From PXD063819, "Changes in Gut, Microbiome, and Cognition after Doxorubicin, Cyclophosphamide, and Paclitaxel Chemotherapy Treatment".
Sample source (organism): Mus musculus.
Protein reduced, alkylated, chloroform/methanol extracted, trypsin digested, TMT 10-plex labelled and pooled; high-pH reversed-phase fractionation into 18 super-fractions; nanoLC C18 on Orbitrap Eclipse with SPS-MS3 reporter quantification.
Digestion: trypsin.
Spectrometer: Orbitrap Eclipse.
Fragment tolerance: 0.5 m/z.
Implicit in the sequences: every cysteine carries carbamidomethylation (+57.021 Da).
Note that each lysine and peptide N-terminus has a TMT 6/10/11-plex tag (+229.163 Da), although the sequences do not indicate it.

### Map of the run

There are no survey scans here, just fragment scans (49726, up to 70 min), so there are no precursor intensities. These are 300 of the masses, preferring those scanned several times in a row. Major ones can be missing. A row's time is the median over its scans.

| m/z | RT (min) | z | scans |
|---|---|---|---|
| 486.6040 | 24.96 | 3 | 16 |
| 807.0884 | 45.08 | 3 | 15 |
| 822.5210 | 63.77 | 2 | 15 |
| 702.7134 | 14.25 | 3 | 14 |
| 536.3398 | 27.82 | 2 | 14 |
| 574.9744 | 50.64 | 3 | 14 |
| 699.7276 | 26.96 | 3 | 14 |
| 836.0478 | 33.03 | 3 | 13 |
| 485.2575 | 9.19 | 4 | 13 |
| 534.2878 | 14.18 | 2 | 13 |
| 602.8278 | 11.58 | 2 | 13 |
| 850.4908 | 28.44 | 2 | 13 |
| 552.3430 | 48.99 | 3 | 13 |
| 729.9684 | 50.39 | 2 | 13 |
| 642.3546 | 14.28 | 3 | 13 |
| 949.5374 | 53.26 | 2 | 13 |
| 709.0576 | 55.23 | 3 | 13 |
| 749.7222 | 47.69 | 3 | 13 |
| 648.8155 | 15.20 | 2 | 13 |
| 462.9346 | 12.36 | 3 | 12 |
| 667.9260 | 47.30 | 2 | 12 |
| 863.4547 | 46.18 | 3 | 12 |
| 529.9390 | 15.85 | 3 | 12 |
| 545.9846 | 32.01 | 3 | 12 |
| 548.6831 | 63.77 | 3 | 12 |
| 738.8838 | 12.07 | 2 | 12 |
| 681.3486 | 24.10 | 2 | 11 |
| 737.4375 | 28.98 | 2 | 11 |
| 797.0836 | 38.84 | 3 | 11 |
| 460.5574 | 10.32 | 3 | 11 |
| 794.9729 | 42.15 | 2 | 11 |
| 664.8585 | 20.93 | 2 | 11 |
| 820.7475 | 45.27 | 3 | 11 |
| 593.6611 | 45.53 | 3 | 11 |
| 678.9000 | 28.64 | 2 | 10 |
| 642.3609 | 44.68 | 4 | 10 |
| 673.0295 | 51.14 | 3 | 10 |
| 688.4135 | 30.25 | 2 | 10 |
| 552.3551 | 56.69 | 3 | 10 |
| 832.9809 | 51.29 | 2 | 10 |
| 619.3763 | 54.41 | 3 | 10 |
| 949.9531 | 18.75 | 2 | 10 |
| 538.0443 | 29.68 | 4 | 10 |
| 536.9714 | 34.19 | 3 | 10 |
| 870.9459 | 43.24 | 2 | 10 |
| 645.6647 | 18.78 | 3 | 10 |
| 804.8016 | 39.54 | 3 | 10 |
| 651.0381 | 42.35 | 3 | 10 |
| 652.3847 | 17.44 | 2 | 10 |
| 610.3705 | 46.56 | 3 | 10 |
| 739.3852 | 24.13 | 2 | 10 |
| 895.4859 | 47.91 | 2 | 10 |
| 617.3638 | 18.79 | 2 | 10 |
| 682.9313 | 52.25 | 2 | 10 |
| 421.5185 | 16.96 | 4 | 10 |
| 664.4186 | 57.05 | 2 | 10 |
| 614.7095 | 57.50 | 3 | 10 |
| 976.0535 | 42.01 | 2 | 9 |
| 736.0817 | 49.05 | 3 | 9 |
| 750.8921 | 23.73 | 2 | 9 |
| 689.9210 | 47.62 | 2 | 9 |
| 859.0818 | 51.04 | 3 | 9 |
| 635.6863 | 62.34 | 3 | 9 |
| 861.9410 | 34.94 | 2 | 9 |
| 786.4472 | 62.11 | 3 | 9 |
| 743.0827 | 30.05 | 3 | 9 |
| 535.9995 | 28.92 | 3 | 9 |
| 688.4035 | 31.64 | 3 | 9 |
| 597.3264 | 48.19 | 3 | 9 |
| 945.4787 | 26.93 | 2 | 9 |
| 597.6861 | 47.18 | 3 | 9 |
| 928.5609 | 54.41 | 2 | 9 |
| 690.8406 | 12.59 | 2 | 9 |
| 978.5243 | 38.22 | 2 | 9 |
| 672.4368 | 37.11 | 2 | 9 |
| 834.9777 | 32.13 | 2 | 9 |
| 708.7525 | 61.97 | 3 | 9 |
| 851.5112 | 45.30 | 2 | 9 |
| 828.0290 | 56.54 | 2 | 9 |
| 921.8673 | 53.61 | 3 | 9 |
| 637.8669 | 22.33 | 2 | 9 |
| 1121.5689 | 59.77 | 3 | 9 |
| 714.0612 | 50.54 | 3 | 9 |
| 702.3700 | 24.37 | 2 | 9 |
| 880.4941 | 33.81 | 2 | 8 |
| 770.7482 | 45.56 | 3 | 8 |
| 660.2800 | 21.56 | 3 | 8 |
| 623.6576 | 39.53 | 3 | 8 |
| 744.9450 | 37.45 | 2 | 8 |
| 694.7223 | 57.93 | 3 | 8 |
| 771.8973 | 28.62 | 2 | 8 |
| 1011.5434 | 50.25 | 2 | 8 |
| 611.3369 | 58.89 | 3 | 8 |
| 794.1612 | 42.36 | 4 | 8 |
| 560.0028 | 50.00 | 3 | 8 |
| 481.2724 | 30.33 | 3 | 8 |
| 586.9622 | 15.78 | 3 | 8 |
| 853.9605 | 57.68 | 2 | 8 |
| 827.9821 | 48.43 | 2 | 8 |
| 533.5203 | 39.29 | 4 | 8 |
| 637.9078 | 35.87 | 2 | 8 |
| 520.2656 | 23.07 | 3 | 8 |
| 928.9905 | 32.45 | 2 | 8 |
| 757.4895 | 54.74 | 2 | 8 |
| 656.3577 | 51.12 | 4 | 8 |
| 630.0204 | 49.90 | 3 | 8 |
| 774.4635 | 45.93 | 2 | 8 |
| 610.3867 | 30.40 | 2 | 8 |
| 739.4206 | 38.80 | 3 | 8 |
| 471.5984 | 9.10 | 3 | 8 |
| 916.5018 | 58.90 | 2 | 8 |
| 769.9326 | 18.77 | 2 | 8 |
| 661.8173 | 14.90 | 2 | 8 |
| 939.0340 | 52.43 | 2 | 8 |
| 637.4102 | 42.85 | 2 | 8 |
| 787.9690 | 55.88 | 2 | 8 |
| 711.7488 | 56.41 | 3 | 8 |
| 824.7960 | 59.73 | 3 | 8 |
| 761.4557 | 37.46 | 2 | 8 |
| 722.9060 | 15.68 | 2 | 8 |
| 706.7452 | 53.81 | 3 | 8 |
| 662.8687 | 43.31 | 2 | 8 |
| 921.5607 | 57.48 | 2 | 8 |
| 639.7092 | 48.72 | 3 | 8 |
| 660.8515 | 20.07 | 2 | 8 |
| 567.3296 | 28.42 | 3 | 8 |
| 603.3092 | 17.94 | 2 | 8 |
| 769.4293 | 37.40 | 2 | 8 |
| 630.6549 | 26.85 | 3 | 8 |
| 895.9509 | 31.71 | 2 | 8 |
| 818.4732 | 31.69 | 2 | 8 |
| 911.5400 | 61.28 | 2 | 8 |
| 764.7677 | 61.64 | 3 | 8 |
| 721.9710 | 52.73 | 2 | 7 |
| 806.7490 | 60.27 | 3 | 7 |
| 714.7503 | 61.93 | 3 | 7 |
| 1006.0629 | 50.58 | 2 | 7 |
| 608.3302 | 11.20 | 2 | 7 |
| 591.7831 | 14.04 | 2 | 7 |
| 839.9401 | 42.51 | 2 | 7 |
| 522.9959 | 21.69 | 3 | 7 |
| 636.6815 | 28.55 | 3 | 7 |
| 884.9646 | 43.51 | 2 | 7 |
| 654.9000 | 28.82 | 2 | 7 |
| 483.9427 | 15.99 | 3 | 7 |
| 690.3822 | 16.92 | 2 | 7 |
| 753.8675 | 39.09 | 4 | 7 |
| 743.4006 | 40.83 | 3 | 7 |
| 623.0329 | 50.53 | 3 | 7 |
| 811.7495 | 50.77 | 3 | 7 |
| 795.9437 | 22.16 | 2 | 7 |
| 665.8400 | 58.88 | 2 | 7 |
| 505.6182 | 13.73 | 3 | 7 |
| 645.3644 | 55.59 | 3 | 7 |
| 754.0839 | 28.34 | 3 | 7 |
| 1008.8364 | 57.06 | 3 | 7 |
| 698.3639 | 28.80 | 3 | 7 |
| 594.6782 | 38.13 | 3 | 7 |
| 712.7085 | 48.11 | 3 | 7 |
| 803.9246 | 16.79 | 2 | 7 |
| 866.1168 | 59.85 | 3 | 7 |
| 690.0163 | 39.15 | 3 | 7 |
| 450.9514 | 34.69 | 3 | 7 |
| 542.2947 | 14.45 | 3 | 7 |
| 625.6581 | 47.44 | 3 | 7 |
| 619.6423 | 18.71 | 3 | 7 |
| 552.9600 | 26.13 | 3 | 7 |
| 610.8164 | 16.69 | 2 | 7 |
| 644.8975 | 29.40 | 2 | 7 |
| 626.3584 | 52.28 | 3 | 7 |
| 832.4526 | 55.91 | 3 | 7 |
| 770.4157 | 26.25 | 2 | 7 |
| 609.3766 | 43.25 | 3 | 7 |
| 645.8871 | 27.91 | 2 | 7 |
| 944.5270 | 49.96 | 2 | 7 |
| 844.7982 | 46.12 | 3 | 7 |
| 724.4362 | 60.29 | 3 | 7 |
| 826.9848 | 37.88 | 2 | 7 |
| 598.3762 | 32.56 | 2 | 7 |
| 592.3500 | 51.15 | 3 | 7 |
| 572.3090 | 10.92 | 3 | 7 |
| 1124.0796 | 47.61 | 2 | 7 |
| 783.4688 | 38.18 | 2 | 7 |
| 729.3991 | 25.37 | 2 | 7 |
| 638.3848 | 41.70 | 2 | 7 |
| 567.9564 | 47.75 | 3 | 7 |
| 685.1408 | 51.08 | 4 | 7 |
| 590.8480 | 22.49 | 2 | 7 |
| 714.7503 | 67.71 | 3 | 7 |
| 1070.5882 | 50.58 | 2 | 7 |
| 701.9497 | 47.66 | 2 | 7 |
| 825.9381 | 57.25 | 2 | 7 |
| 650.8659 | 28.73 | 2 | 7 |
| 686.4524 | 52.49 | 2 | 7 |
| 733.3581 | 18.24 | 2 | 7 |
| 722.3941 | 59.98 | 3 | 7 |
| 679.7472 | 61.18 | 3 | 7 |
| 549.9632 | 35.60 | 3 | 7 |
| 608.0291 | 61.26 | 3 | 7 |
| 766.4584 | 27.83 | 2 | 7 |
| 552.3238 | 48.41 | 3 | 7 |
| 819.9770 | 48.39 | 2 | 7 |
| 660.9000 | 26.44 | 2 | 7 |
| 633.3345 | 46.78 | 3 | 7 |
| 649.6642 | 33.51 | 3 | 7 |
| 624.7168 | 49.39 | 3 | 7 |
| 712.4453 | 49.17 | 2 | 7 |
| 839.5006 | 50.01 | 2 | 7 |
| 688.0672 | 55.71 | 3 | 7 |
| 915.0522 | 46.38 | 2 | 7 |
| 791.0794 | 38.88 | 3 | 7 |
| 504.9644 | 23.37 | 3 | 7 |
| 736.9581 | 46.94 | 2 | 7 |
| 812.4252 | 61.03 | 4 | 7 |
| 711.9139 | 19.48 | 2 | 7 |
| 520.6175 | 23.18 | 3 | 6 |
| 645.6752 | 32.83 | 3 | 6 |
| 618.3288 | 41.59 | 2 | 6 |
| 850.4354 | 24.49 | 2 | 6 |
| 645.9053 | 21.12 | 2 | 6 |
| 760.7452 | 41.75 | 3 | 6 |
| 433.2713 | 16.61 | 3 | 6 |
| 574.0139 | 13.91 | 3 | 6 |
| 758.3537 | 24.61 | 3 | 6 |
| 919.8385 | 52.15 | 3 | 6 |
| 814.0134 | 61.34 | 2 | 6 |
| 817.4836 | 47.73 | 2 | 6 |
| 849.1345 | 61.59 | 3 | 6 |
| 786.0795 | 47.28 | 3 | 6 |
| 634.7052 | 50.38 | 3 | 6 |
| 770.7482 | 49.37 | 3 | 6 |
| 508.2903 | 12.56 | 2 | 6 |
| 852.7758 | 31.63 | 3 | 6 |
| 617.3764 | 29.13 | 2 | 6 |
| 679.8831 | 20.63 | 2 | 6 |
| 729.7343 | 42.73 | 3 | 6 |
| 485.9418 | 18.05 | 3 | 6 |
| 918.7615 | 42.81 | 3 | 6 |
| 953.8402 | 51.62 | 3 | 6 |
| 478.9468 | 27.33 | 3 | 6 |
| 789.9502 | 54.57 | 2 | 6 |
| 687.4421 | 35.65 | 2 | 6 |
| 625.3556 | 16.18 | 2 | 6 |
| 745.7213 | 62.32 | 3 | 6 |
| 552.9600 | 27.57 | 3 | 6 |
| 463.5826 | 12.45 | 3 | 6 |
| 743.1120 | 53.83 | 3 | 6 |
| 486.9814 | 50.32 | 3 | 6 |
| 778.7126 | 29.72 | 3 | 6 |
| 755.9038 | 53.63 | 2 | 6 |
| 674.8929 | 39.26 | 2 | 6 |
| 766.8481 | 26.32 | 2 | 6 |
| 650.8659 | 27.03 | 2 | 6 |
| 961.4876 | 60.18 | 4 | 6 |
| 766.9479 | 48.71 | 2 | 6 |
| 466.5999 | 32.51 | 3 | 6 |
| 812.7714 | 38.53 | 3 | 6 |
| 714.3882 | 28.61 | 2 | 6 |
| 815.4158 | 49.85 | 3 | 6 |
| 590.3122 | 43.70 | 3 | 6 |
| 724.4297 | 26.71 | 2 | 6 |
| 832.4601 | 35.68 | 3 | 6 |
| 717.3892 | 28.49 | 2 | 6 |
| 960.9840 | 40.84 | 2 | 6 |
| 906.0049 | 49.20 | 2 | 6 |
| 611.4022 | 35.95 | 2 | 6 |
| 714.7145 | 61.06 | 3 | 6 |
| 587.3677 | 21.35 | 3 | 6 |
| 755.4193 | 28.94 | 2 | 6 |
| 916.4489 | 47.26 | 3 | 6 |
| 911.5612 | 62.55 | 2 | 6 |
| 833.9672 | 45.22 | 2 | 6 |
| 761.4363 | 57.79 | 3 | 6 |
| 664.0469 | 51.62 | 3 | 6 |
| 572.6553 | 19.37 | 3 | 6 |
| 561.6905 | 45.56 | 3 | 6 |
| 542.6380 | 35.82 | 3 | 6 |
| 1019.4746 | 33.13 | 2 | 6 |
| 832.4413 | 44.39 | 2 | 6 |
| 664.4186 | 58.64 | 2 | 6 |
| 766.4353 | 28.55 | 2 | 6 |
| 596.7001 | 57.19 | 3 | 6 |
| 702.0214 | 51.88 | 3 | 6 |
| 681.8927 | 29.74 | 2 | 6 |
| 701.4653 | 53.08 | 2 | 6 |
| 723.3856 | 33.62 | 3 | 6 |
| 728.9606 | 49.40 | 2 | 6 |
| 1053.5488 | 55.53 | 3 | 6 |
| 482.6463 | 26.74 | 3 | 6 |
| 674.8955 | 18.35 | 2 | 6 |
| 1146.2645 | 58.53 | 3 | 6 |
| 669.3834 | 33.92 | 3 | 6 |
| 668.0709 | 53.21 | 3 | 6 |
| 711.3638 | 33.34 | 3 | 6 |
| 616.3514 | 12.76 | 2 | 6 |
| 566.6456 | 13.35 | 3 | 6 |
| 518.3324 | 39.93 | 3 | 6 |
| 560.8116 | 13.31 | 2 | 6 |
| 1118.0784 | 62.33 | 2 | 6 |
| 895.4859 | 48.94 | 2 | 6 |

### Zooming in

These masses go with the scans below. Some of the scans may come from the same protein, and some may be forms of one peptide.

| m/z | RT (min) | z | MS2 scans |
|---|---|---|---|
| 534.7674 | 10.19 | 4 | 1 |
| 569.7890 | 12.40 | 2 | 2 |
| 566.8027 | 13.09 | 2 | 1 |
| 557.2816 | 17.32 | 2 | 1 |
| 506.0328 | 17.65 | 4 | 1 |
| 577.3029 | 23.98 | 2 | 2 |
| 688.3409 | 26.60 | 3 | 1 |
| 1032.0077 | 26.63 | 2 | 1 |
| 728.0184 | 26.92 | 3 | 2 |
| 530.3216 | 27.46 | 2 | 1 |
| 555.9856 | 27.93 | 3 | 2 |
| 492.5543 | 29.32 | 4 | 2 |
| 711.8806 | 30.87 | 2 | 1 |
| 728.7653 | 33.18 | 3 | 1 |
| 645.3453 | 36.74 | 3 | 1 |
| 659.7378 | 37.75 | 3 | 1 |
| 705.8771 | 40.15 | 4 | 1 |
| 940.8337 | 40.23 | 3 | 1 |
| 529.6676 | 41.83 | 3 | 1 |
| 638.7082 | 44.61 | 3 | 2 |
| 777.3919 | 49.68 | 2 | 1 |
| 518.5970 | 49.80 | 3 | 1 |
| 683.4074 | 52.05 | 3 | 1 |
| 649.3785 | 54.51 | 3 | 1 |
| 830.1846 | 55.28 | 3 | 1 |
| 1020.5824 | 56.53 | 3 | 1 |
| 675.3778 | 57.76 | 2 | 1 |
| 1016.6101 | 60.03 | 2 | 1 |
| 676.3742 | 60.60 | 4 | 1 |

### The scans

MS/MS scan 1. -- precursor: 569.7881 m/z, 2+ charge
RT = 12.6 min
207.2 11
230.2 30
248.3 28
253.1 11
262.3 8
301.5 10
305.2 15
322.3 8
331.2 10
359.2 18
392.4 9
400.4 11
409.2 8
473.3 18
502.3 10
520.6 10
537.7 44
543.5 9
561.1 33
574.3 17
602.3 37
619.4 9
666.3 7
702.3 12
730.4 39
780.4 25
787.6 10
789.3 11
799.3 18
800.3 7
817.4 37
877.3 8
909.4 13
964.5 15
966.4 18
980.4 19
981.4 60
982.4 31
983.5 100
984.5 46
Sequence: ENEQSFR
Match confidence: confident
Protein: Histocompatibility 2, Q region locus 2 (H2-Q2, Q4KN81)
Annotation: {"305.2": "y2-NH3", "322.3": "y2", "331.2": "a1", "359.2": "b1", "409.2": "y3", "473.3": "b2", "561.1": "precursor-H2O++", "574.3": "a3", "602.3": "b3", "666.3": "y5", "730.4": "b4", "780.4": "y6", "799.3": "b5-H2O", "817.4": "b5", "964.5": "b6"}

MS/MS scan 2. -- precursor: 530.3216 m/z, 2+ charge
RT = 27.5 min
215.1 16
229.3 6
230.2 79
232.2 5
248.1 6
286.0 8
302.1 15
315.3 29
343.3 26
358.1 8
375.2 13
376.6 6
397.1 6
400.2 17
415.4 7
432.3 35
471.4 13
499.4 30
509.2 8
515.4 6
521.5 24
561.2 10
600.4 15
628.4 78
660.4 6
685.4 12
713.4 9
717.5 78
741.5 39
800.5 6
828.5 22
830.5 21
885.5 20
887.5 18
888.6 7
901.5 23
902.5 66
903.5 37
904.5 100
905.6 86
Sequence: IGVELSGR
Match confidence: confident
Protein: Apolipoprotein B-100 (Apob, E9Q414)
Annotation: {"215.1": "y2-NH3", "232.2": "y2", "302.1": "y3-NH3", "315.3": "a1", "343.3": "b1", "400.2": "b2", "415.4": "y4-NH3", "432.3": "y4", "471.4": "a3", "499.4": "b3", "521.5": "precursor-H2O++", "561.2": "y5", "600.4": "a4", "628.4": "b4", "660.4": "y6", "717.5": "y7", "741.5": "b5", "800.5": "a6", "828.5": "b6", "885.5": "b7"}

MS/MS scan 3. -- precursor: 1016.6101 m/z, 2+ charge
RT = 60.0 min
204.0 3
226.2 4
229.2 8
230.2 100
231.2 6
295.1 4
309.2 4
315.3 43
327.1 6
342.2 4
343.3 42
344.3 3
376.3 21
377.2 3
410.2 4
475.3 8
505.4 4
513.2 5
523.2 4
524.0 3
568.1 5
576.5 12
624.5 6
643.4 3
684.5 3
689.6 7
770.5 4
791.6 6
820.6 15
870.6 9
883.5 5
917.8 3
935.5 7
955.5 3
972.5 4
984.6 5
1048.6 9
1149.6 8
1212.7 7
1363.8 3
Sequence: IPAGTTLTLDMLTVK
Match confidence: confident
Protein: N-acetylneuraminate-9-phosphate synthase (Nans, Q99J77)
Annotation: {"229.2": "y2-H2O++", "315.3": "a1", "343.3": "b1", "376.3": "y1", "377.2": "y1 isotope", "475.3": "y2", "576.5": "y3", "689.6": "y4", "770.5": "b6", "820.6": "y5", "883.5": "b7", "935.5": "y6", "984.6": "b8", "1048.6": "y7", "1149.6": "y8", "1212.7": "b10", "1363.8": "y10"}

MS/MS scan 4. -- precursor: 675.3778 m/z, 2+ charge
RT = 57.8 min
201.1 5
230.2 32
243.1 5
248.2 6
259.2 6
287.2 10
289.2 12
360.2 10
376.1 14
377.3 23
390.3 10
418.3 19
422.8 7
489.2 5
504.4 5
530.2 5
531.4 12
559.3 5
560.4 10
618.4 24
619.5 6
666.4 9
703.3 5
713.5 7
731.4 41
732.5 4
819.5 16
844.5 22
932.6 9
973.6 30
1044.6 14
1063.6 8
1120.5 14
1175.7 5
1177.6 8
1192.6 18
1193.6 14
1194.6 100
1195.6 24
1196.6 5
Sequence: GMISLLEAMR
Match confidence: confident
Protein: Apolipoprotein B-100 (Apob, E9Q414)
Annotation: {"259.2": "a1", "287.2": "b1", "289.2": "y2-NH3", "360.2": "y3-NH3", "377.3": "y3", "390.3": "a2", "418.3": "b2", "489.2": "y4-NH3", "531.4": "b3", "618.4": "b4", "666.4": "precursor-H2O++", "713.5": "b5-H2O", "731.4": "b5", "819.5": "y7", "844.5": "b6", "932.6": "y8", "973.6": "b7", "1044.6": "b8", "1063.6": "y9", "1175.7": "b9"}

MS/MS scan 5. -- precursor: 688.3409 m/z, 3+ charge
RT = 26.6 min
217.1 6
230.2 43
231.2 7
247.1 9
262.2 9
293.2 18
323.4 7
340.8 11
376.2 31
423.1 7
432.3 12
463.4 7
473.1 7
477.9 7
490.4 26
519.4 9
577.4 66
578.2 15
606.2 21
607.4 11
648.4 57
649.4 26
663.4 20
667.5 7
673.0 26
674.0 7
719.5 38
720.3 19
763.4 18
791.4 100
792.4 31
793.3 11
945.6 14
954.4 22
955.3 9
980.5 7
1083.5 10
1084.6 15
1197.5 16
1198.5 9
Sequence: SDSSGQYENFAASNK
Match confidence: confident
Protein: Apolipoprotein B-100 (Apob, E9Q414)
Annotation: {"376.2": "y1", "432.3": "b2", "477.9": "b7++", "490.4": "y2", "519.4": "b3", "577.4": "y3", "578.2": "y3 isotope", "606.2": "b4", "607.4": "b4 isotope", "648.4": "y4", "649.4": "y4 isotope", "663.4": "b5", "673.0": "b10++", "719.5": "y5", "720.3": "y5 isotope", "763.4": "a6", "791.4": "b6", "792.4": "b6 isotope", "954.4": "b7", "955.3": "b7 isotope", "980.5": "y7", "1083.5": "b8", "1197.5": "b9", "1198.5": "b9 isotope"}

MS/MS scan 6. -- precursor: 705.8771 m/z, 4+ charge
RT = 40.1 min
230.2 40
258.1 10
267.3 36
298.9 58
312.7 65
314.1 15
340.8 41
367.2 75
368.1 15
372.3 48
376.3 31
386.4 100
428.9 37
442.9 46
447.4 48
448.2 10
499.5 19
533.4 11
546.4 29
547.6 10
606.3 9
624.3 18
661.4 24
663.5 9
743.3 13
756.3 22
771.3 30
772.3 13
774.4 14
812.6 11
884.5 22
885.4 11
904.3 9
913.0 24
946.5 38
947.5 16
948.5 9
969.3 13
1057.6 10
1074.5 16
Sequence: HPCFIIAEIGQNHQGDIDVAK
Match confidence: confident
Protein: N-acetylneuraminate-9-phosphate synthase (Nans, Q99J77)
Annotation: {"312.7": "b3++", "367.2": "b1", "368.1": "b1 isotope", "376.3": "y1", "386.4": "b4++", "442.9": "b5++ or y10+++", "447.4": "y2", "448.2": "y2 isotope", "499.5": "b6++", "546.4": "y3", "606.3": "y9++ or b3-H2O", "624.3": "b3", "661.4": "y4", "663.5": "y10++", "743.3": "a4", "756.3": "y12++", "771.3": "b4", "772.3": "b4 isotope", "774.4": "y5", "812.6": "y13++", "884.5": "b5", "885.4": "b5 isotope", "946.5": "y7", "947.5": "y7 isotope", "969.3": "y16++", "1057.6": "y8-NH3", "1074.5": "y8"}

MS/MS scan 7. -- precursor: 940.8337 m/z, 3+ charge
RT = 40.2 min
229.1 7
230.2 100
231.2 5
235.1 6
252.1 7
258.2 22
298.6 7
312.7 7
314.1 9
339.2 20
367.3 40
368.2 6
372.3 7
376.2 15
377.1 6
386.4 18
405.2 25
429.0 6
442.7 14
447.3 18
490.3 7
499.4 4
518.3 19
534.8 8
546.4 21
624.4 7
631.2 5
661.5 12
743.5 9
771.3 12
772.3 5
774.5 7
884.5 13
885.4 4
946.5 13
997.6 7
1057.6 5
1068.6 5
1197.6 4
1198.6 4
Same neutral mass as scan 6, at another charge and at about the same time. The peaks in common include scan 6's b5, b6++, y1, y2, y3, y4, y5 and y7.
Sequence: HPCFIIAEIGQNHQGDIDVAK
Match confidence: confident
Protein: N-acetylneuraminate-9-phosphate synthase (Nans, Q99J77)
Annotation: {"312.7": "b3++", "339.2": "a1", "367.3": "b1", "368.2": "b1 isotope", "376.2": "y1", "386.4": "b4++", "442.7": "b5++ or y10+++", "447.3": "y2", "499.4": "b6++", "534.8": "b7++", "546.4": "y3", "624.4": "b3", "661.5": "y4", "743.5": "a4", "771.3": "b4", "772.3": "b4 isotope", "774.5": "y5", "884.5": "b5", "885.4": "b5 isotope", "946.5": "y7", "997.6": "b6", "1057.6": "y8-NH3", "1068.6": "b7", "1197.6": "b8"}

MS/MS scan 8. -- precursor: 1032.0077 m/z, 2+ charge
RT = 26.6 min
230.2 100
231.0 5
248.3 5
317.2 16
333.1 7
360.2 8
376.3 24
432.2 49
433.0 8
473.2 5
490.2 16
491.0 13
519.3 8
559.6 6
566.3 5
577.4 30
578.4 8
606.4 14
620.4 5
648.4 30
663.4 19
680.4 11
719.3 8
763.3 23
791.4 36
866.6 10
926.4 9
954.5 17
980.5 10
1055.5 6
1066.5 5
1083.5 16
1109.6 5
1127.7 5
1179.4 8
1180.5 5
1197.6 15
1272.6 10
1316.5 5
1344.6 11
Same neutral mass as scan 5, at another charge and at about the same time. The peaks in common include that scan's b7, b8, b9, y1, y3, y4, y5 and y7.
Sequence: SDSSGQYENFAASNK
Match confidence: confident
Protein: Apolipoprotein B-100 (Apob, E9Q414)
Annotation: {"317.2": "b1", "376.3": "y1", "432.2": "b2", "433.0": "b2 isotope", "473.2": "y2-NH3", "519.3": "b3", "577.4": "y3", "578.4": "y3 isotope", "606.4": "b4", "648.4": "y4", "663.4": "b5", "719.3": "y5", "791.4": "b6", "866.6": "y6", "954.5": "b7", "980.5": "y7", "1055.5": "a8", "1066.5": "b8-NH3", "1083.5": "b8", "1109.6": "y8", "1179.4": "b9-H2O", "1197.6": "b9", "1272.6": "y9", "1344.6": "b10"}

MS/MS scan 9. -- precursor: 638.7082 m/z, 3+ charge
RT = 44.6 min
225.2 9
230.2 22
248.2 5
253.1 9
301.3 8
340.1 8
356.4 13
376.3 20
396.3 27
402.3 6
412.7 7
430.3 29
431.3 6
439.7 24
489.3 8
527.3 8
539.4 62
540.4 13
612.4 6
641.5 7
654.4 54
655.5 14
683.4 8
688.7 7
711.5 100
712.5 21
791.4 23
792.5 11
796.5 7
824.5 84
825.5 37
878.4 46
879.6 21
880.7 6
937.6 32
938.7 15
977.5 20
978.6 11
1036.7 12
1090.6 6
Sequence: AEPLALIVSHDYK
Match confidence: confident
Protein: Apolipoprotein B-100 (Apob, E9Q414)
Annotation: {"301.3": "b1", "356.4": "b5++", "376.3": "y1", "402.3": "a2", "412.7": "b6++", "430.3": "b2", "431.3": "b2 isotope", "439.7": "y5++", "489.3": "y6++", "527.3": "b3", "539.4": "y2", "540.4": "y2 isotope", "612.4": "a4", "654.4": "y3", "655.5": "y3 isotope", "683.4": "a5", "688.7": "b11++", "711.5": "b5", "712.5": "b5 isotope", "791.4": "y4", "792.5": "y4 isotope", "796.5": "a6", "824.5": "b6", "825.5": "b6 isotope", "878.4": "y5", "879.6": "y5 isotope", "937.6": "b7", "938.7": "b7 isotope", "977.5": "y6", "978.6": "y6 isotope", "1036.7": "b8", "1090.6": "y7"}

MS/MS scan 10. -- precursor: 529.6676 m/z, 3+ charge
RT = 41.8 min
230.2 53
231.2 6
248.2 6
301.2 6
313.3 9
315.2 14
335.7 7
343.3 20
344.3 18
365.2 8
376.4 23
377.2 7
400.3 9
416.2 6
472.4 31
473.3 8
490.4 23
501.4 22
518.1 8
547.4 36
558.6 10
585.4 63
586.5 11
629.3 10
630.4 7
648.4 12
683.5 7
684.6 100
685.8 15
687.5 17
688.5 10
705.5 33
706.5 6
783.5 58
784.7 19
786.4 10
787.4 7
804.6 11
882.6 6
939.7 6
Sequence: IEIVVVGTGNK
Match confidence: confident
Protein: NADH dehydrogenase [ubiquinone] 1 alpha subcomplex assembly factor 3 (Ndufaf3, Q9JKL4)
Annotation: {"315.2": "a1", "343.3": "b1", "376.4": "y1", "377.2": "y1 isotope", "472.4": "b2", "473.3": "b2 isotope", "490.4": "y2", "547.4": "y3", "558.6": "y9++", "585.4": "b3", "586.5": "b3 isotope", "648.4": "y4", "684.6": "b4", "687.5": "y5-H2O", "688.5": "y5-H2O isotope", "705.5": "y5", "706.5": "y5 isotope", "783.5": "b5", "784.7": "b5 isotope", "804.6": "y6", "882.6": "b6", "939.7": "b7"}

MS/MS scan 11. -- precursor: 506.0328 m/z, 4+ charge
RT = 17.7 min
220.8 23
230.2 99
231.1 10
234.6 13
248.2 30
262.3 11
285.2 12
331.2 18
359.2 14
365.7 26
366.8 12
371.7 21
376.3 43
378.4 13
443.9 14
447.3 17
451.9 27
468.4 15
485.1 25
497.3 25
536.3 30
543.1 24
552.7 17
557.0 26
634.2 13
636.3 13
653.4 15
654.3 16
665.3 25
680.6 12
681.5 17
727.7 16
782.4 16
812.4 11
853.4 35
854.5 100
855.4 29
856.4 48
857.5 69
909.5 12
Sequence: THTGEKPFECK
Match confidence: confident
Protein: Zinc finger protein 869 (Zfp869, Q9DC47)
Annotation: {"234.6": "b2++", "285.2": "b3++", "331.2": "b1", "359.2": "y1-NH3", "376.3": "y1", "378.4": "b5++", "468.4": "b2", "485.1": "y8+++", "536.3": "y2", "557.0": "b6++", "634.2": "y6++", "665.3": "y3", "812.4": "y4", "909.5": "y5"}

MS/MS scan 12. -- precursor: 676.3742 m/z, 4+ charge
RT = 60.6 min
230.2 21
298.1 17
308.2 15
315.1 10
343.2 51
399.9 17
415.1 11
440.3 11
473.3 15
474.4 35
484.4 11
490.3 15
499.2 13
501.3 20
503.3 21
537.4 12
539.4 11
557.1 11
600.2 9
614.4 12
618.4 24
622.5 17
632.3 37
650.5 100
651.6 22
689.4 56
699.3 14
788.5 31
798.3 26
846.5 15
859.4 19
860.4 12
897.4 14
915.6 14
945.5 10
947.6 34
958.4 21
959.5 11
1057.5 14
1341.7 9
Sequence: LPPLPVTPGMEGAGVVVAVGEGVGDR
Match confidence: confident
Protein: Synaptic vesicle membrane protein VAT-1 homolog (Vat1, Q62465)
Annotation: {"315.1": "a1", "343.2": "b1", "440.3": "b2", "474.4": "b7++", "503.3": "y5", "537.4": "b3", "632.3": "y6", "650.5": "b4", "651.6": "b4 isotope", "689.4": "y7", "788.5": "y8", "846.5": "b6", "859.4": "y9", "860.4": "y9 isotope", "947.6": "b7", "958.4": "y10 or b18++", "1057.5": "y11", "1341.7": "y15"}

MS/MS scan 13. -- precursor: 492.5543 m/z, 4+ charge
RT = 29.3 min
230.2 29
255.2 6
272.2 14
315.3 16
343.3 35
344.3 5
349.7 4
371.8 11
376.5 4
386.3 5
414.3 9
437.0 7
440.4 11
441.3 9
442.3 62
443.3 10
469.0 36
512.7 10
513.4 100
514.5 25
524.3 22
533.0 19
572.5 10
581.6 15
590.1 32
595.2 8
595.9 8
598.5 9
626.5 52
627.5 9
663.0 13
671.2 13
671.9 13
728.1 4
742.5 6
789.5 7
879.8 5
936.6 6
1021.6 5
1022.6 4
Sequence: LVALYNQGHIKPR
Match confidence: confident
Protein: Synaptic vesicle membrane protein VAT-1 homolog (Vat1, Q62465)
Annotation: {"255.2": "y2-NH3", "272.2": "y2", "315.3": "a1 or y3++", "343.3": "b1", "371.8": "y4++", "414.3": "a2", "440.4": "y5++", "442.3": "b2", "443.3": "b2 isotope", "469.0": "y6++", "513.4": "b3", "514.5": "b3 isotope", "533.0": "y7++", "590.1": "y8++", "598.5": "a4 or b12+++", "626.5": "b4", "627.5": "b4 isotope", "671.2": "y9++", "728.1": "y10++", "742.5": "y4", "789.5": "b5", "879.8": "y5", "936.6": "y6"}

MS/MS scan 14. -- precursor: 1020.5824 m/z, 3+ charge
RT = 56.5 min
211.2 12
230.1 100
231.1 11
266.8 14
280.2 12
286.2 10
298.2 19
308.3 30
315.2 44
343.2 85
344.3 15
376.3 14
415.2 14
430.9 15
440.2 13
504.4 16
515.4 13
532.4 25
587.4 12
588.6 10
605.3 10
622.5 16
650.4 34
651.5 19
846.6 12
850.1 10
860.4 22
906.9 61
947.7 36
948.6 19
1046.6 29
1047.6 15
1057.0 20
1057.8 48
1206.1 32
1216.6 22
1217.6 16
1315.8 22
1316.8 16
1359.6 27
Against scan 12, the neutral mass is about 357.26 Da heavier. Recurring here: scan 12's b1, b2, b4, b6 and b7. Shifted by that mass: that scan's y5 to 860.4 (y6 here), y7 to 1046.6 (y8 here), y9 to 1216.6 (y10 here).
Sequence: LPPLPVTPGMEGAGVVVAVGEGVGDRK
Match confidence: fairly confident
Protein: Synaptic vesicle membrane protein VAT-1 homolog (Vat1, Q62465)
Annotation: {"266.8": "y2++", "315.2": "a1", "343.2": "b1", "376.3": "y1", "430.9": "y6++", "440.2": "b2", "515.4": "y2-NH3", "532.4": "y2", "650.4": "b4", "846.6": "b6", "850.1": "y16++", "860.4": "y6", "906.9": "y26+++", "947.7": "b7", "948.6": "b7 isotope", "1046.6": "y8", "1047.6": "y8 isotope", "1057.0": "y20++", "1206.1": "y23++", "1216.6": "y10", "1217.6": "y10 isotope", "1315.8": "y11", "1316.8": "y11 isotope", "1359.6": "y26++"}

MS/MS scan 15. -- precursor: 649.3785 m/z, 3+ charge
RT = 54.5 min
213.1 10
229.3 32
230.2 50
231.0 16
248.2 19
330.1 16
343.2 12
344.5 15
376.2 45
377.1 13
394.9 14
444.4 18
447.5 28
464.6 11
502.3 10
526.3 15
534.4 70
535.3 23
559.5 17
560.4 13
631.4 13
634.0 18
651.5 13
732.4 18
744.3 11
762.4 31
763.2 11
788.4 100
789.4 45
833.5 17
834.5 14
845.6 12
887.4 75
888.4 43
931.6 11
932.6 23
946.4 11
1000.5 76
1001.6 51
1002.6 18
Sequence: ITDNDVLIAIDSAK
Match confidence: confident
Protein: Apolipoprotein B-100 (Apob, E9Q414)
Annotation: {"343.2": "b1", "376.2": "y1", "377.1": "y1 isotope", "444.4": "b2", "534.4": "y3", "535.3": "y3 isotope", "631.4": "y4-H2O", "762.4": "y5", "788.4": "b5", "789.4": "b5 isotope", "833.5": "y6", "887.4": "b6", "888.4": "b6 isotope", "946.4": "y7", "1000.5": "b7", "1001.6": "b7 isotope"}

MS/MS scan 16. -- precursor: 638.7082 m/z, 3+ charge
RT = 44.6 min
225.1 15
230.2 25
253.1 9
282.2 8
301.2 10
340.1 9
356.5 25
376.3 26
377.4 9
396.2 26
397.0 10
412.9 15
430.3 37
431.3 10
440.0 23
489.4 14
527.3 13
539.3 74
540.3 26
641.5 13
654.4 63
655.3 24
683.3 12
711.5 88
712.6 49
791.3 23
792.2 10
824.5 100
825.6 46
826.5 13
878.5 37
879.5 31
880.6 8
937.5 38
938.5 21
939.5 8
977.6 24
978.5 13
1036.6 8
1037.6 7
The same precursor as scan 9 and at about the same time. Recurring here: that scan's y1, y2, y3, y4, y5, y5++, y6 and y6++.
Sequence: AEPLALIVSHDYK
Match confidence: confident
Protein: Apolipoprotein B-100 (Apob, E9Q414)
Annotation: {"301.2": "b1", "376.3": "y1", "377.4": "y1 isotope", "396.2": "y4++ or y8-H2O+++", "412.9": "b6++", "430.3": "b2", "431.3": "b2 isotope", "440.0": "y5++", "489.4": "y6++", "527.3": "b3", "539.3": "y2", "540.3": "y2 isotope", "654.4": "y3", "655.3": "y3 isotope", "711.5": "b5", "712.6": "b5 isotope", "791.3": "y4", "792.2": "y4 isotope", "824.5": "b6", "825.6": "b6 isotope", "878.5": "y5", "937.5": "b7", "938.5": "b7 isotope", "977.6": "y6", "978.5": "y6 isotope", "1036.6": "b8"}

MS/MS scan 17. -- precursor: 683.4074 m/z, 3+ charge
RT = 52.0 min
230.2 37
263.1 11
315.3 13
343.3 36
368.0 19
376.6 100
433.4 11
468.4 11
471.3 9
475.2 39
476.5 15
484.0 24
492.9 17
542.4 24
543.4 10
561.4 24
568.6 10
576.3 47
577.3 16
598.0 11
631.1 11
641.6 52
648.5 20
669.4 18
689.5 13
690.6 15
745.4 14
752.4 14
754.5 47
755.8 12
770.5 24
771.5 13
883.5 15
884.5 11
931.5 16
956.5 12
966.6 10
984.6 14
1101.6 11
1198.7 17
Relative to scan 3, this peptide measures about 15.99 Da heavier. Shared peaks include that scan's b1, b6, b7, b8, y2, y3 and y4.
Sequence: IPAGTTLTLDM[Oxidation]LTVK
Match confidence: confident
Protein: N-acetylneuraminate-9-phosphate synthase (Nans, Q99J77)
Annotation: {"315.3": "a1", "343.3": "b1", "433.4": "b7-H2O++", "475.2": "y2", "476.5": "y6++", "484.0": "b8-H2O++", "492.9": "b8++", "576.3": "y3", "577.3": "y3 isotope", "598.0": "b10-H2O++", "669.4": "b5", "689.5": "y4", "690.6": "y10++", "752.4": "b6-H2O", "770.5": "b6", "771.5": "b6 isotope", "883.5": "b7", "984.6": "b8"}

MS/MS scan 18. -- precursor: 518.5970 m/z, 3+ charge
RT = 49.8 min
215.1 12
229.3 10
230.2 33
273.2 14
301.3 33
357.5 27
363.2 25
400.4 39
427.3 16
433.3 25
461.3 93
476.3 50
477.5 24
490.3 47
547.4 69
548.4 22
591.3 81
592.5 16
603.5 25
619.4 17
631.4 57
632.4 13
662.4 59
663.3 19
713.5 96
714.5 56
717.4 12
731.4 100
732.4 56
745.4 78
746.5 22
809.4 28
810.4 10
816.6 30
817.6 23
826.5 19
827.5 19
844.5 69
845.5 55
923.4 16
Sequence: ACGLNFADLMGR
Match confidence: confident
Protein: Synaptic vesicle membrane protein VAT-1 homolog (Vat1, Q62465)
Annotation: {"215.1": "y2-NH3", "273.2": "a1", "301.3": "b1", "363.2": "y3", "433.3": "a2", "461.3": "b2", "476.3": "y4", "490.3": "a3", "547.4": "y10++", "591.3": "y5", "631.4": "b4", "632.4": "b4 isotope", "662.4": "y6", "663.3": "y6 isotope", "717.4": "a5", "745.4": "b5", "746.5": "b5 isotope", "809.4": "y7", "810.4": "y7 isotope", "923.4": "y8"}

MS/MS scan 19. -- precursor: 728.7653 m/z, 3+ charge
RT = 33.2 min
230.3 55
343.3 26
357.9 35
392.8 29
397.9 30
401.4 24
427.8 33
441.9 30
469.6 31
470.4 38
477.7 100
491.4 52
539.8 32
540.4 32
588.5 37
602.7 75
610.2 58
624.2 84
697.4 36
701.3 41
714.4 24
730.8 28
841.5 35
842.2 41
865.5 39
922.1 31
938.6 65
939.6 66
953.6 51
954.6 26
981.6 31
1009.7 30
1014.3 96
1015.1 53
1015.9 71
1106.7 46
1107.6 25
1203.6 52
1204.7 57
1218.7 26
Sequence: LQSRPAVPPAPGPGQLTLR
Match confidence: confident
Protein: Synaptic vesicle membrane protein VAT-1 homolog (Vat1, Q62465)
Annotation: {"343.3": "b1", "357.9": "b4++", "392.8": "y7++", "441.9": "b6++", "469.6": "y9++", "491.4": "b7++", "539.8": "b8++", "588.5": "b9++", "602.7": "y12++", "624.2": "b10++", "701.3": "b12++", "714.4": "b4", "841.5": "y8", "842.2": "b15++", "938.6": "y9", "981.6": "b7", "1009.7": "y10", "1106.7": "y11", "1107.6": "y11 isotope", "1203.6": "y12", "1218.7": "a10"}

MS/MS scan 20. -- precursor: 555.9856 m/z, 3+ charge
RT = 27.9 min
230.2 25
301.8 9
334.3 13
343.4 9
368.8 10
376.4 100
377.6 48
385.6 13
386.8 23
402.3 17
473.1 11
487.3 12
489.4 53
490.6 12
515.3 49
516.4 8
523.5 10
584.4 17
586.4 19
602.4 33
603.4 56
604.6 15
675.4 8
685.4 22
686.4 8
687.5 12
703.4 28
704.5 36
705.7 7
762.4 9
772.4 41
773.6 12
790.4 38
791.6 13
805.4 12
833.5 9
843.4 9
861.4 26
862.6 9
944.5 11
Sequence: DGLSTSATTNLK
Match confidence: confident
Protein: Apolipoprotein B-100 (Apob, E9Q414)
Annotation: {"376.4": "y1", "386.8": "b6-H2O++", "402.3": "b2", "487.3": "a3", "489.4": "y2", "490.6": "y2 isotope", "515.3": "b3", "516.4": "b3 isotope", "523.5": "b9-H2O++", "584.4": "b4-H2O", "586.4": "y3-NH3", "602.4": "b4", "603.4": "y3", "604.6": "y3 isotope", "675.4": "a5", "685.4": "b5-H2O", "687.5": "y4-NH3", "703.4": "b5", "704.5": "y4", "705.7": "y4 isotope", "790.4": "b6", "791.6": "b6 isotope", "805.4": "y5", "843.4": "b7-H2O", "861.4": "b7", "862.6": "b7 isotope", "944.5": "b8-H2O"}

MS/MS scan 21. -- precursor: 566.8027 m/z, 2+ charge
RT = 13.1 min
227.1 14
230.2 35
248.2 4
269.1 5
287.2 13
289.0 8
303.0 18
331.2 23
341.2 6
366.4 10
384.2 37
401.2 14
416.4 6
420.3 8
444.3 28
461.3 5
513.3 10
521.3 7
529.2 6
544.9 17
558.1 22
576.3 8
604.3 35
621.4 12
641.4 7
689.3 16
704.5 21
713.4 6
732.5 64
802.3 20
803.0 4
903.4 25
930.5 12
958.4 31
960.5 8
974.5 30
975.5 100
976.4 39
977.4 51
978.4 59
Sequence: TICQPER
Match confidence: confident
Protein: EGF domain-specific O-linked N-acetylglucosamine transferase (Eogt, Q8BYW9)
Annotation: {"287.2": "y2-NH3", "331.2": "b1", "384.2": "y3-NH3", "401.2": "y3", "416.4": "a2", "444.3": "b2", "529.2": "y4", "558.1": "precursor-H2O++", "576.3": "a3", "604.3": "b3", "689.3": "y5", "732.5": "b4", "802.3": "y6", "930.5": "a6", "958.4": "b6"}

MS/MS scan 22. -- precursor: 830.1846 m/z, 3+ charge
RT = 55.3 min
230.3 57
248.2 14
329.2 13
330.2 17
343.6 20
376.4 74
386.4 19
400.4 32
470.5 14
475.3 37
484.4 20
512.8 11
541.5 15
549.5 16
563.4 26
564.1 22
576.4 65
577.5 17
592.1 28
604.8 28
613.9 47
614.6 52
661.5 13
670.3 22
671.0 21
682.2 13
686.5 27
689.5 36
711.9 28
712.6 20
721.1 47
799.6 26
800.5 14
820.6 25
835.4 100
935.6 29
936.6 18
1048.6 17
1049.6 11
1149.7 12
Relative to scan 3, the neutral mass is about 456.33 Da heavier. Recurring here: scan 3's y1, y2, y3, y4, y5, y6 and y8. Moved by the same mass: that scan's b1 to 799.6 (b3 here).
Sequence: VKIPAGTTLTLDMLTVK
Match confidence: confident
Protein: N-acetylneuraminate-9-phosphate synthase (Nans, Q99J77)
Annotation: {"329.2": "b1", "376.4": "y1", "400.4": "b3++", "475.3": "y2", "484.4": "b5++", "563.4": "b7++", "576.4": "y3", "577.5": "y3 isotope", "613.9": "b8++", "661.5": "b9-H2O++", "670.3": "b9++", "686.5": "b2", "689.5": "y4", "721.1": "b10++ or y16+++", "799.6": "b3", "800.5": "b3 isotope", "820.6": "y5", "835.4": "b12++", "935.6": "y6", "936.6": "y6 isotope", "1149.7": "y8"}

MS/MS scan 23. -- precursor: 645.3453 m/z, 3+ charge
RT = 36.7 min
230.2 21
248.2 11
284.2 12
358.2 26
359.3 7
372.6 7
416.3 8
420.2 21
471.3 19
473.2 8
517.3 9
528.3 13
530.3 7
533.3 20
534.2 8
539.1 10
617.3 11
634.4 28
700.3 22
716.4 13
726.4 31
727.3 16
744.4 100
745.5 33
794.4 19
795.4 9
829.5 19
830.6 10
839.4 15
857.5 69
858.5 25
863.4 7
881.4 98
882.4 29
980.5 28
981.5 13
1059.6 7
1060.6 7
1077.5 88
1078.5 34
Sequence: QIGDTLPVSCTISASR
Match confidence: confident
Protein: CD166 antigen (Alcam, Q61490)
Annotation: {"358.2": "b1", "359.3": "b1 isotope", "420.2": "y4", "471.3": "b2", "528.3": "b3", "530.3": "y10-H2O++", "533.3": "y5", "534.2": "y5 isotope", "617.3": "y6-NH3", "634.4": "y6", "716.4": "a5", "726.4": "b5-H2O", "744.4": "b5", "745.5": "b5 isotope", "794.4": "y7", "795.4": "y7 isotope", "829.5": "a6", "857.5": "b6", "858.5": "b6 isotope", "863.4": "y8-H2O", "881.4": "y8", "882.4": "y8 isotope", "980.5": "y9", "981.5": "y9 isotope", "1059.6": "y10-H2O", "1060.6": "y10-NH3", "1077.5": "y10", "1078.5": "y10 isotope"}

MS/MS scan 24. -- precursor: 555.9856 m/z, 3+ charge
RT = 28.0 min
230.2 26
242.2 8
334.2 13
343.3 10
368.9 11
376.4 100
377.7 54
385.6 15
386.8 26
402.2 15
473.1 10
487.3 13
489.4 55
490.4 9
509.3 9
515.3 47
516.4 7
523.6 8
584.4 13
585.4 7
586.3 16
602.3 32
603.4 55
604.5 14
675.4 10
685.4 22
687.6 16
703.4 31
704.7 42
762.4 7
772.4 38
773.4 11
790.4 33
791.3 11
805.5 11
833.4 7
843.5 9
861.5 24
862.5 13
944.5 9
The same precursor as scan 20 and at about the same time. Recurring here: scan 20's b4, b5, b6, b7, y1, y2, y3 and y5.
Sequence: DGLSTSATTNLK
Match confidence: confident
Protein: Apolipoprotein B-100 (Apob, E9Q414)
Annotation: {"376.4": "y1", "386.8": "b6-H2O++", "402.2": "b2", "487.3": "a3", "489.4": "y2", "490.4": "y2 isotope", "515.3": "b3", "516.4": "b3 isotope", "584.4": "b4-H2O", "586.3": "y3-NH3", "602.3": "b4", "603.4": "y3", "604.5": "y3 isotope", "685.4": "b5-H2O", "703.4": "b5", "772.4": "b6-H2O", "773.4": "b6-H2O isotope", "790.4": "b6", "791.3": "b6 isotope", "805.5": "y5", "843.5": "b7-H2O", "861.5": "b7", "862.5": "b7 isotope", "944.5": "b8-H2O"}

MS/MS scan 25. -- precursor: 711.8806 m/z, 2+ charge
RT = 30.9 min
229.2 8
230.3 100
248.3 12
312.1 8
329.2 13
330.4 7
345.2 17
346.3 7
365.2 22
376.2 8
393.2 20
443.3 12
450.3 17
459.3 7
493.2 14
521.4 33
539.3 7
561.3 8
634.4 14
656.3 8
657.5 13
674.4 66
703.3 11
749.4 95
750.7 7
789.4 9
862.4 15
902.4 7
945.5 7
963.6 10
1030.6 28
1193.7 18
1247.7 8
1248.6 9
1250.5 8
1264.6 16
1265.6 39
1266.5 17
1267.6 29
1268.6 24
Sequence: YGALDLTNNGR
Match confidence: confident
Protein: Apolipoprotein B-100 (Apob, E9Q414)
Annotation: {"329.2": "y3-NH3", "365.2": "a1", "393.2": "b1", "450.3": "b2", "493.2": "a3", "521.4": "b3", "561.3": "y5", "634.4": "b4", "656.3": "y6-H2O", "674.4": "y6", "749.4": "b5", "789.4": "y7", "862.4": "b6", "902.4": "y8", "945.5": "b7-H2O", "963.6": "b7", "1030.6": "y10", "1248.6": "b10"}

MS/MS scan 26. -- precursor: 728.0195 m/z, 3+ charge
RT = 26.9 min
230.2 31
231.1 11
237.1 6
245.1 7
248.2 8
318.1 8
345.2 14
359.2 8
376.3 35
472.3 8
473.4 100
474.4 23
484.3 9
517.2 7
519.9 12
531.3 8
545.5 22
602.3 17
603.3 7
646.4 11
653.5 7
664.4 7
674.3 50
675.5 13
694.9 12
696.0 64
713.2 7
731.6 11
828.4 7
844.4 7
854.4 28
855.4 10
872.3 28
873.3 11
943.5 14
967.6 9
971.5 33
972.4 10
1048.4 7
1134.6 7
Sequence: EGEEPTVYSDDEEPK
Match confidence: confident
Protein: Membrane-associated progesterone receptor component 1 (Pgrmc1, O55022)
Annotation: {"237.1": "y2++", "376.3": "y1", "473.4": "y2", "474.4": "y2 isotope", "517.2": "a3", "545.5": "b3", "602.3": "y3", "603.3": "y3 isotope", "646.4": "a4", "674.3": "b4", "675.5": "b4 isotope", "731.6": "y4", "828.4": "y5-H2O", "844.4": "a6", "854.4": "b6-H2O", "872.3": "b6", "873.3": "b6 isotope", "943.5": "y6-H2O", "971.5": "b7", "972.4": "b7 isotope", "1048.4": "y7", "1134.6": "b8"}

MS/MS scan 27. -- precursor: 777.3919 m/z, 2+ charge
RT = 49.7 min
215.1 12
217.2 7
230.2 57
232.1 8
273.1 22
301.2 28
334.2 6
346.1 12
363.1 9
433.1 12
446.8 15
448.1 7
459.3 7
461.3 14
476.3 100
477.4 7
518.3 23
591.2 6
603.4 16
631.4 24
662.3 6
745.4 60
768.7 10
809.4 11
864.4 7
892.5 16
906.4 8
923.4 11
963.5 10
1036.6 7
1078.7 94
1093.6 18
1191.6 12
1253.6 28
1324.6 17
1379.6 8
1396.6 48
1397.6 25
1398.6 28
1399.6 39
Same neutral mass as scan 18, at another charge and at about the same time. Shared peaks include that scan's b4, b5, y3, y4, y5, y6, y7 and y8.
Sequence: ACGLNFADLMGR
Match confidence: confident
Protein: Synaptic vesicle membrane protein VAT-1 homolog (Vat1, Q62465)
Annotation: {"215.1": "y2-NH3", "232.1": "y2", "273.1": "a1", "301.2": "b1", "346.1": "y3-NH3", "363.1": "y3", "459.3": "y4-NH3", "461.3": "b2", "476.3": "y4", "477.4": "y4 isotope", "518.3": "b3", "591.2": "y5", "603.4": "a4", "631.4": "b4", "662.3": "y6", "745.4": "b5", "768.7": "precursor-H2O++", "809.4": "y7", "864.4": "a6", "892.5": "b6", "906.4": "y8-NH3", "923.4": "y8", "963.5": "b7", "1036.6": "y9", "1078.7": "b8", "1093.6": "y10", "1191.6": "b9", "1253.6": "y11", "1379.6": "b11"}

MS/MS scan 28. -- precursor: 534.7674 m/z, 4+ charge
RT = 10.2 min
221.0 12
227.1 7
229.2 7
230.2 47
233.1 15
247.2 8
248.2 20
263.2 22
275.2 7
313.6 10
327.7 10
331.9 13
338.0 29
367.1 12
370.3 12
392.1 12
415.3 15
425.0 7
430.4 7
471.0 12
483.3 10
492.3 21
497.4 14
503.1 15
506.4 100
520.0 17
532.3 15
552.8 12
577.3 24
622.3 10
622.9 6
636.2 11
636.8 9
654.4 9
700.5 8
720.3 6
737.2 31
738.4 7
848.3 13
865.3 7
Sequence: HTGEKPYQCGQCGR
Match confidence: confident
Protein: Zinc finger protein 869 (Zfp869, Q9DC47)
Annotation: {"263.2": "b3++", "327.7": "b4++", "367.1": "b1", "392.1": "y3", "503.1": "y4-NH3", "506.4": "b5++", "577.3": "y5", "636.8": "b7++", "654.4": "b4", "700.5": "b8++", "720.3": "y6-NH3", "737.2": "y6", "738.4": "y6 isotope", "848.3": "y7-NH3", "865.3": "y7"}

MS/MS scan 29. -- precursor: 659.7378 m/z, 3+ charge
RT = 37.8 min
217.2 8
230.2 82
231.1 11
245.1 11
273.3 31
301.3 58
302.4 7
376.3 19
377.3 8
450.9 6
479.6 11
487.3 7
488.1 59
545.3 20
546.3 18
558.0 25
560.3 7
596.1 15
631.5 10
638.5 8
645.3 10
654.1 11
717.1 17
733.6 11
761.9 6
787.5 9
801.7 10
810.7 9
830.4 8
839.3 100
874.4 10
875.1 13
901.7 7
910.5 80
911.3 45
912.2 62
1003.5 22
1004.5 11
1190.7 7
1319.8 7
Sequence: APFLETDQLKK
Match confidence: confident
Protein: CD166 antigen (Alcam, Q61490)
Annotation: {"273.3": "a1", "301.3": "b1", "376.3": "y1", "488.1": "y4++", "545.3": "b3", "596.1": "y6++", "654.1": "precursor-H2O+++", "717.1": "y8++", "733.6": "y2", "787.5": "b5", "801.7": "b10++", "839.3": "y10++", "1003.5": "b7", "1004.5": "b7 isotope", "1190.7": "y6", "1319.8": "y7"}

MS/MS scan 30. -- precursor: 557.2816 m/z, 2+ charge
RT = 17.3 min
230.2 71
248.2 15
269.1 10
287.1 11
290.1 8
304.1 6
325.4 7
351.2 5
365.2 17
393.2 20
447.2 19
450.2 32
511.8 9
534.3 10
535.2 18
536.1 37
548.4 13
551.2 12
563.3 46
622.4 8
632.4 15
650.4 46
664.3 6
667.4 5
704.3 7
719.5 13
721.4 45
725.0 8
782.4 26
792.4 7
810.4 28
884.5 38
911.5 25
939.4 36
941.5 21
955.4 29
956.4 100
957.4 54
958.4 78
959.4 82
Sequence: YGLSCER
Match confidence: confident
Protein: Apolipoprotein B-100 (Apob, E9Q414)
Annotation: {"287.1": "y2-NH3", "304.1": "y2", "365.2": "a1", "393.2": "b1", "447.2": "y3-NH3", "450.2": "b2", "534.3": "y4-NH3", "535.2": "a3", "548.4": "precursor-H2O++", "551.2": "y4", "563.3": "b3", "622.4": "a4", "632.4": "b4-H2O", "650.4": "b4", "664.3": "y5", "704.3": "y6-NH3", "721.4": "y6", "782.4": "a5", "792.4": "b5-H2O", "810.4": "b5", "911.5": "a6", "939.4": "b6"}

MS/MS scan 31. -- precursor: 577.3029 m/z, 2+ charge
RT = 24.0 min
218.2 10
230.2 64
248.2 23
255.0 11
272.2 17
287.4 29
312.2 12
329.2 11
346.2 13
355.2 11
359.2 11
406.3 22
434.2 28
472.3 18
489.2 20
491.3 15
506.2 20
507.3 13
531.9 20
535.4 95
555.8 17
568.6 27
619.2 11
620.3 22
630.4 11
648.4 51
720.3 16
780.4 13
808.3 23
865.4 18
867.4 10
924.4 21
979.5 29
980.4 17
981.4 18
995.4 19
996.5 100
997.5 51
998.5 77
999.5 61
Sequence: GFTICGNR
Match confidence: confident
Protein: NADH dehydrogenase [ubiquinone] 1 alpha subcomplex assembly factor 3 (Ndufaf3, Q9JKL4)
Annotation: {"272.2": "y2-NH3", "329.2": "y3-NH3", "346.2": "y3", "406.3": "a2", "434.2": "b2", "489.2": "y4-NH3", "506.2": "y4", "535.4": "b3", "619.2": "y5", "630.4": "b4-H2O", "648.4": "b4", "720.3": "y6", "780.4": "a5", "808.3": "b5", "865.4": "b6", "867.4": "y7", "979.5": "b7", "980.4": "b7 isotope"}

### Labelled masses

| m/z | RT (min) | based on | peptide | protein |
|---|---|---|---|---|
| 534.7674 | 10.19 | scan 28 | HTGEKPYQCGQCGR | Zfp869 |
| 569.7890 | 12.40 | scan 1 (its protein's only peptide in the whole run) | ENEQSFR | H2-Q2 (rests on one peptide) |
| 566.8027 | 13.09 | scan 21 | TICQPER | Eogt |
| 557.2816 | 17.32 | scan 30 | YGLSCER | Apob |
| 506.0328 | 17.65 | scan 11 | THTGEKPFECK | Zfp869 |
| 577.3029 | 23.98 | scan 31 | GFTICGNR | Ndufaf3 |
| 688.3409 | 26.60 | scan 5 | SDSSGQYENFAASNK | Apob |
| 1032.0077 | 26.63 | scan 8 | SDSSGQYENFAASNK | Apob |
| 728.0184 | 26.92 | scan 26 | EGEEPTVYSDDEEPK | Pgrmc1 |
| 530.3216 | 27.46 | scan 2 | IGVELSGR | Apob |
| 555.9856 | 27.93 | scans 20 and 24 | DGLSTSATTNLK | Apob |
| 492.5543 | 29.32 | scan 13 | LVALYNQGHIKPR | Vat1 |
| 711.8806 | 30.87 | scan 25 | YGALDLTNNGR | Apob |
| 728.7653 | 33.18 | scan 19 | LQSRPAVPPAPGPGQLTLR | Vat1 |
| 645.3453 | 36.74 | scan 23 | QIGDTLPVSCTISASR | Alcam |
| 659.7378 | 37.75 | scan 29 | APFLETDQLKK | Alcam |
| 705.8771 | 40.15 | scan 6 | HPCFIIAEIGQNHQGDIDVAK | Nans |
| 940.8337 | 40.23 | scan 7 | HPCFIIAEIGQNHQGDIDVAK | Nans |
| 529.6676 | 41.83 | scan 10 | IEIVVVGTGNK | Ndufaf3 |
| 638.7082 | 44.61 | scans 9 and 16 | AEPLALIVSHDYK | Apob |
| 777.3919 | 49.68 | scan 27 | ACGLNFADLMGR | Vat1 |
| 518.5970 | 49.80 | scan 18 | ACGLNFADLMGR | Vat1 |
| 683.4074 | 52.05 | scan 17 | IPAGTTLTLDM[Oxidation]LTVK | Nans |
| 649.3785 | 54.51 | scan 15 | ITDNDVLIAIDSAK | Apob |
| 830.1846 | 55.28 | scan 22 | VKIPAGTTLTLDMLTVK | Nans |
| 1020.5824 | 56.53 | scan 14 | LPPLPVTPGMEGAGVVVAVGEGVGDRK | Vat1 |
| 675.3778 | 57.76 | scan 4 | GMISLLEAMR | Apob |
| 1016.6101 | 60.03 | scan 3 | IPAGTTLTLDMLTVK | Nans |
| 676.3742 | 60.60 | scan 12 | LPPLPVTPGMEGAGVVVAVGEGVGDR | Vat1 |

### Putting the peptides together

- Scans 2, 4, 5, 8, 9, 15, 16, 20, 24, 25 and 30: 8 peptides of Apolipoprotein B-100 (Apob, E9Q414). These scans cover residues 1501-1507, 1572-1586, 1650-1661, 1803-1813, 1936-1948, 2006-2013, 2086-2095 and 2150-2163 of its 4505 residues.
- Scans 3, 6, 7, 17 and 22: 3 peptides of N-acetylneuraminate-9-phosphate synthase (Nans, Q99J77). These scans cover residues 17-37 and 299-315 of its 359 residues.
- Scans 10 and 31: 2 peptides of NADH dehydrogenase [ubiquinone] 1 alpha subcomplex assembly factor 3 (Ndufaf3, Q9JKL4). These scans cover residues 68-75 and 113-123 of its 185 residues.
- Scans 11 and 28: 2 peptides of Zinc finger protein 869 (Zfp869, Q9DC47). These scans cover residues 397-407 and 482-495 of its 529 residues.
- Scans 12, 13, 14, 18, 19 and 27: 5 peptides of Synaptic vesicle membrane protein VAT-1 homolog (Vat1, Q62465). These scans cover residues 77-95, 98-109, 116-142 and 358-370 of its 406 residues.
- Scans 23 and 29: 2 peptides of CD166 antigen (Alcam, Q61490). These scans cover residues 143-153 and 345-360 of its 583 residues.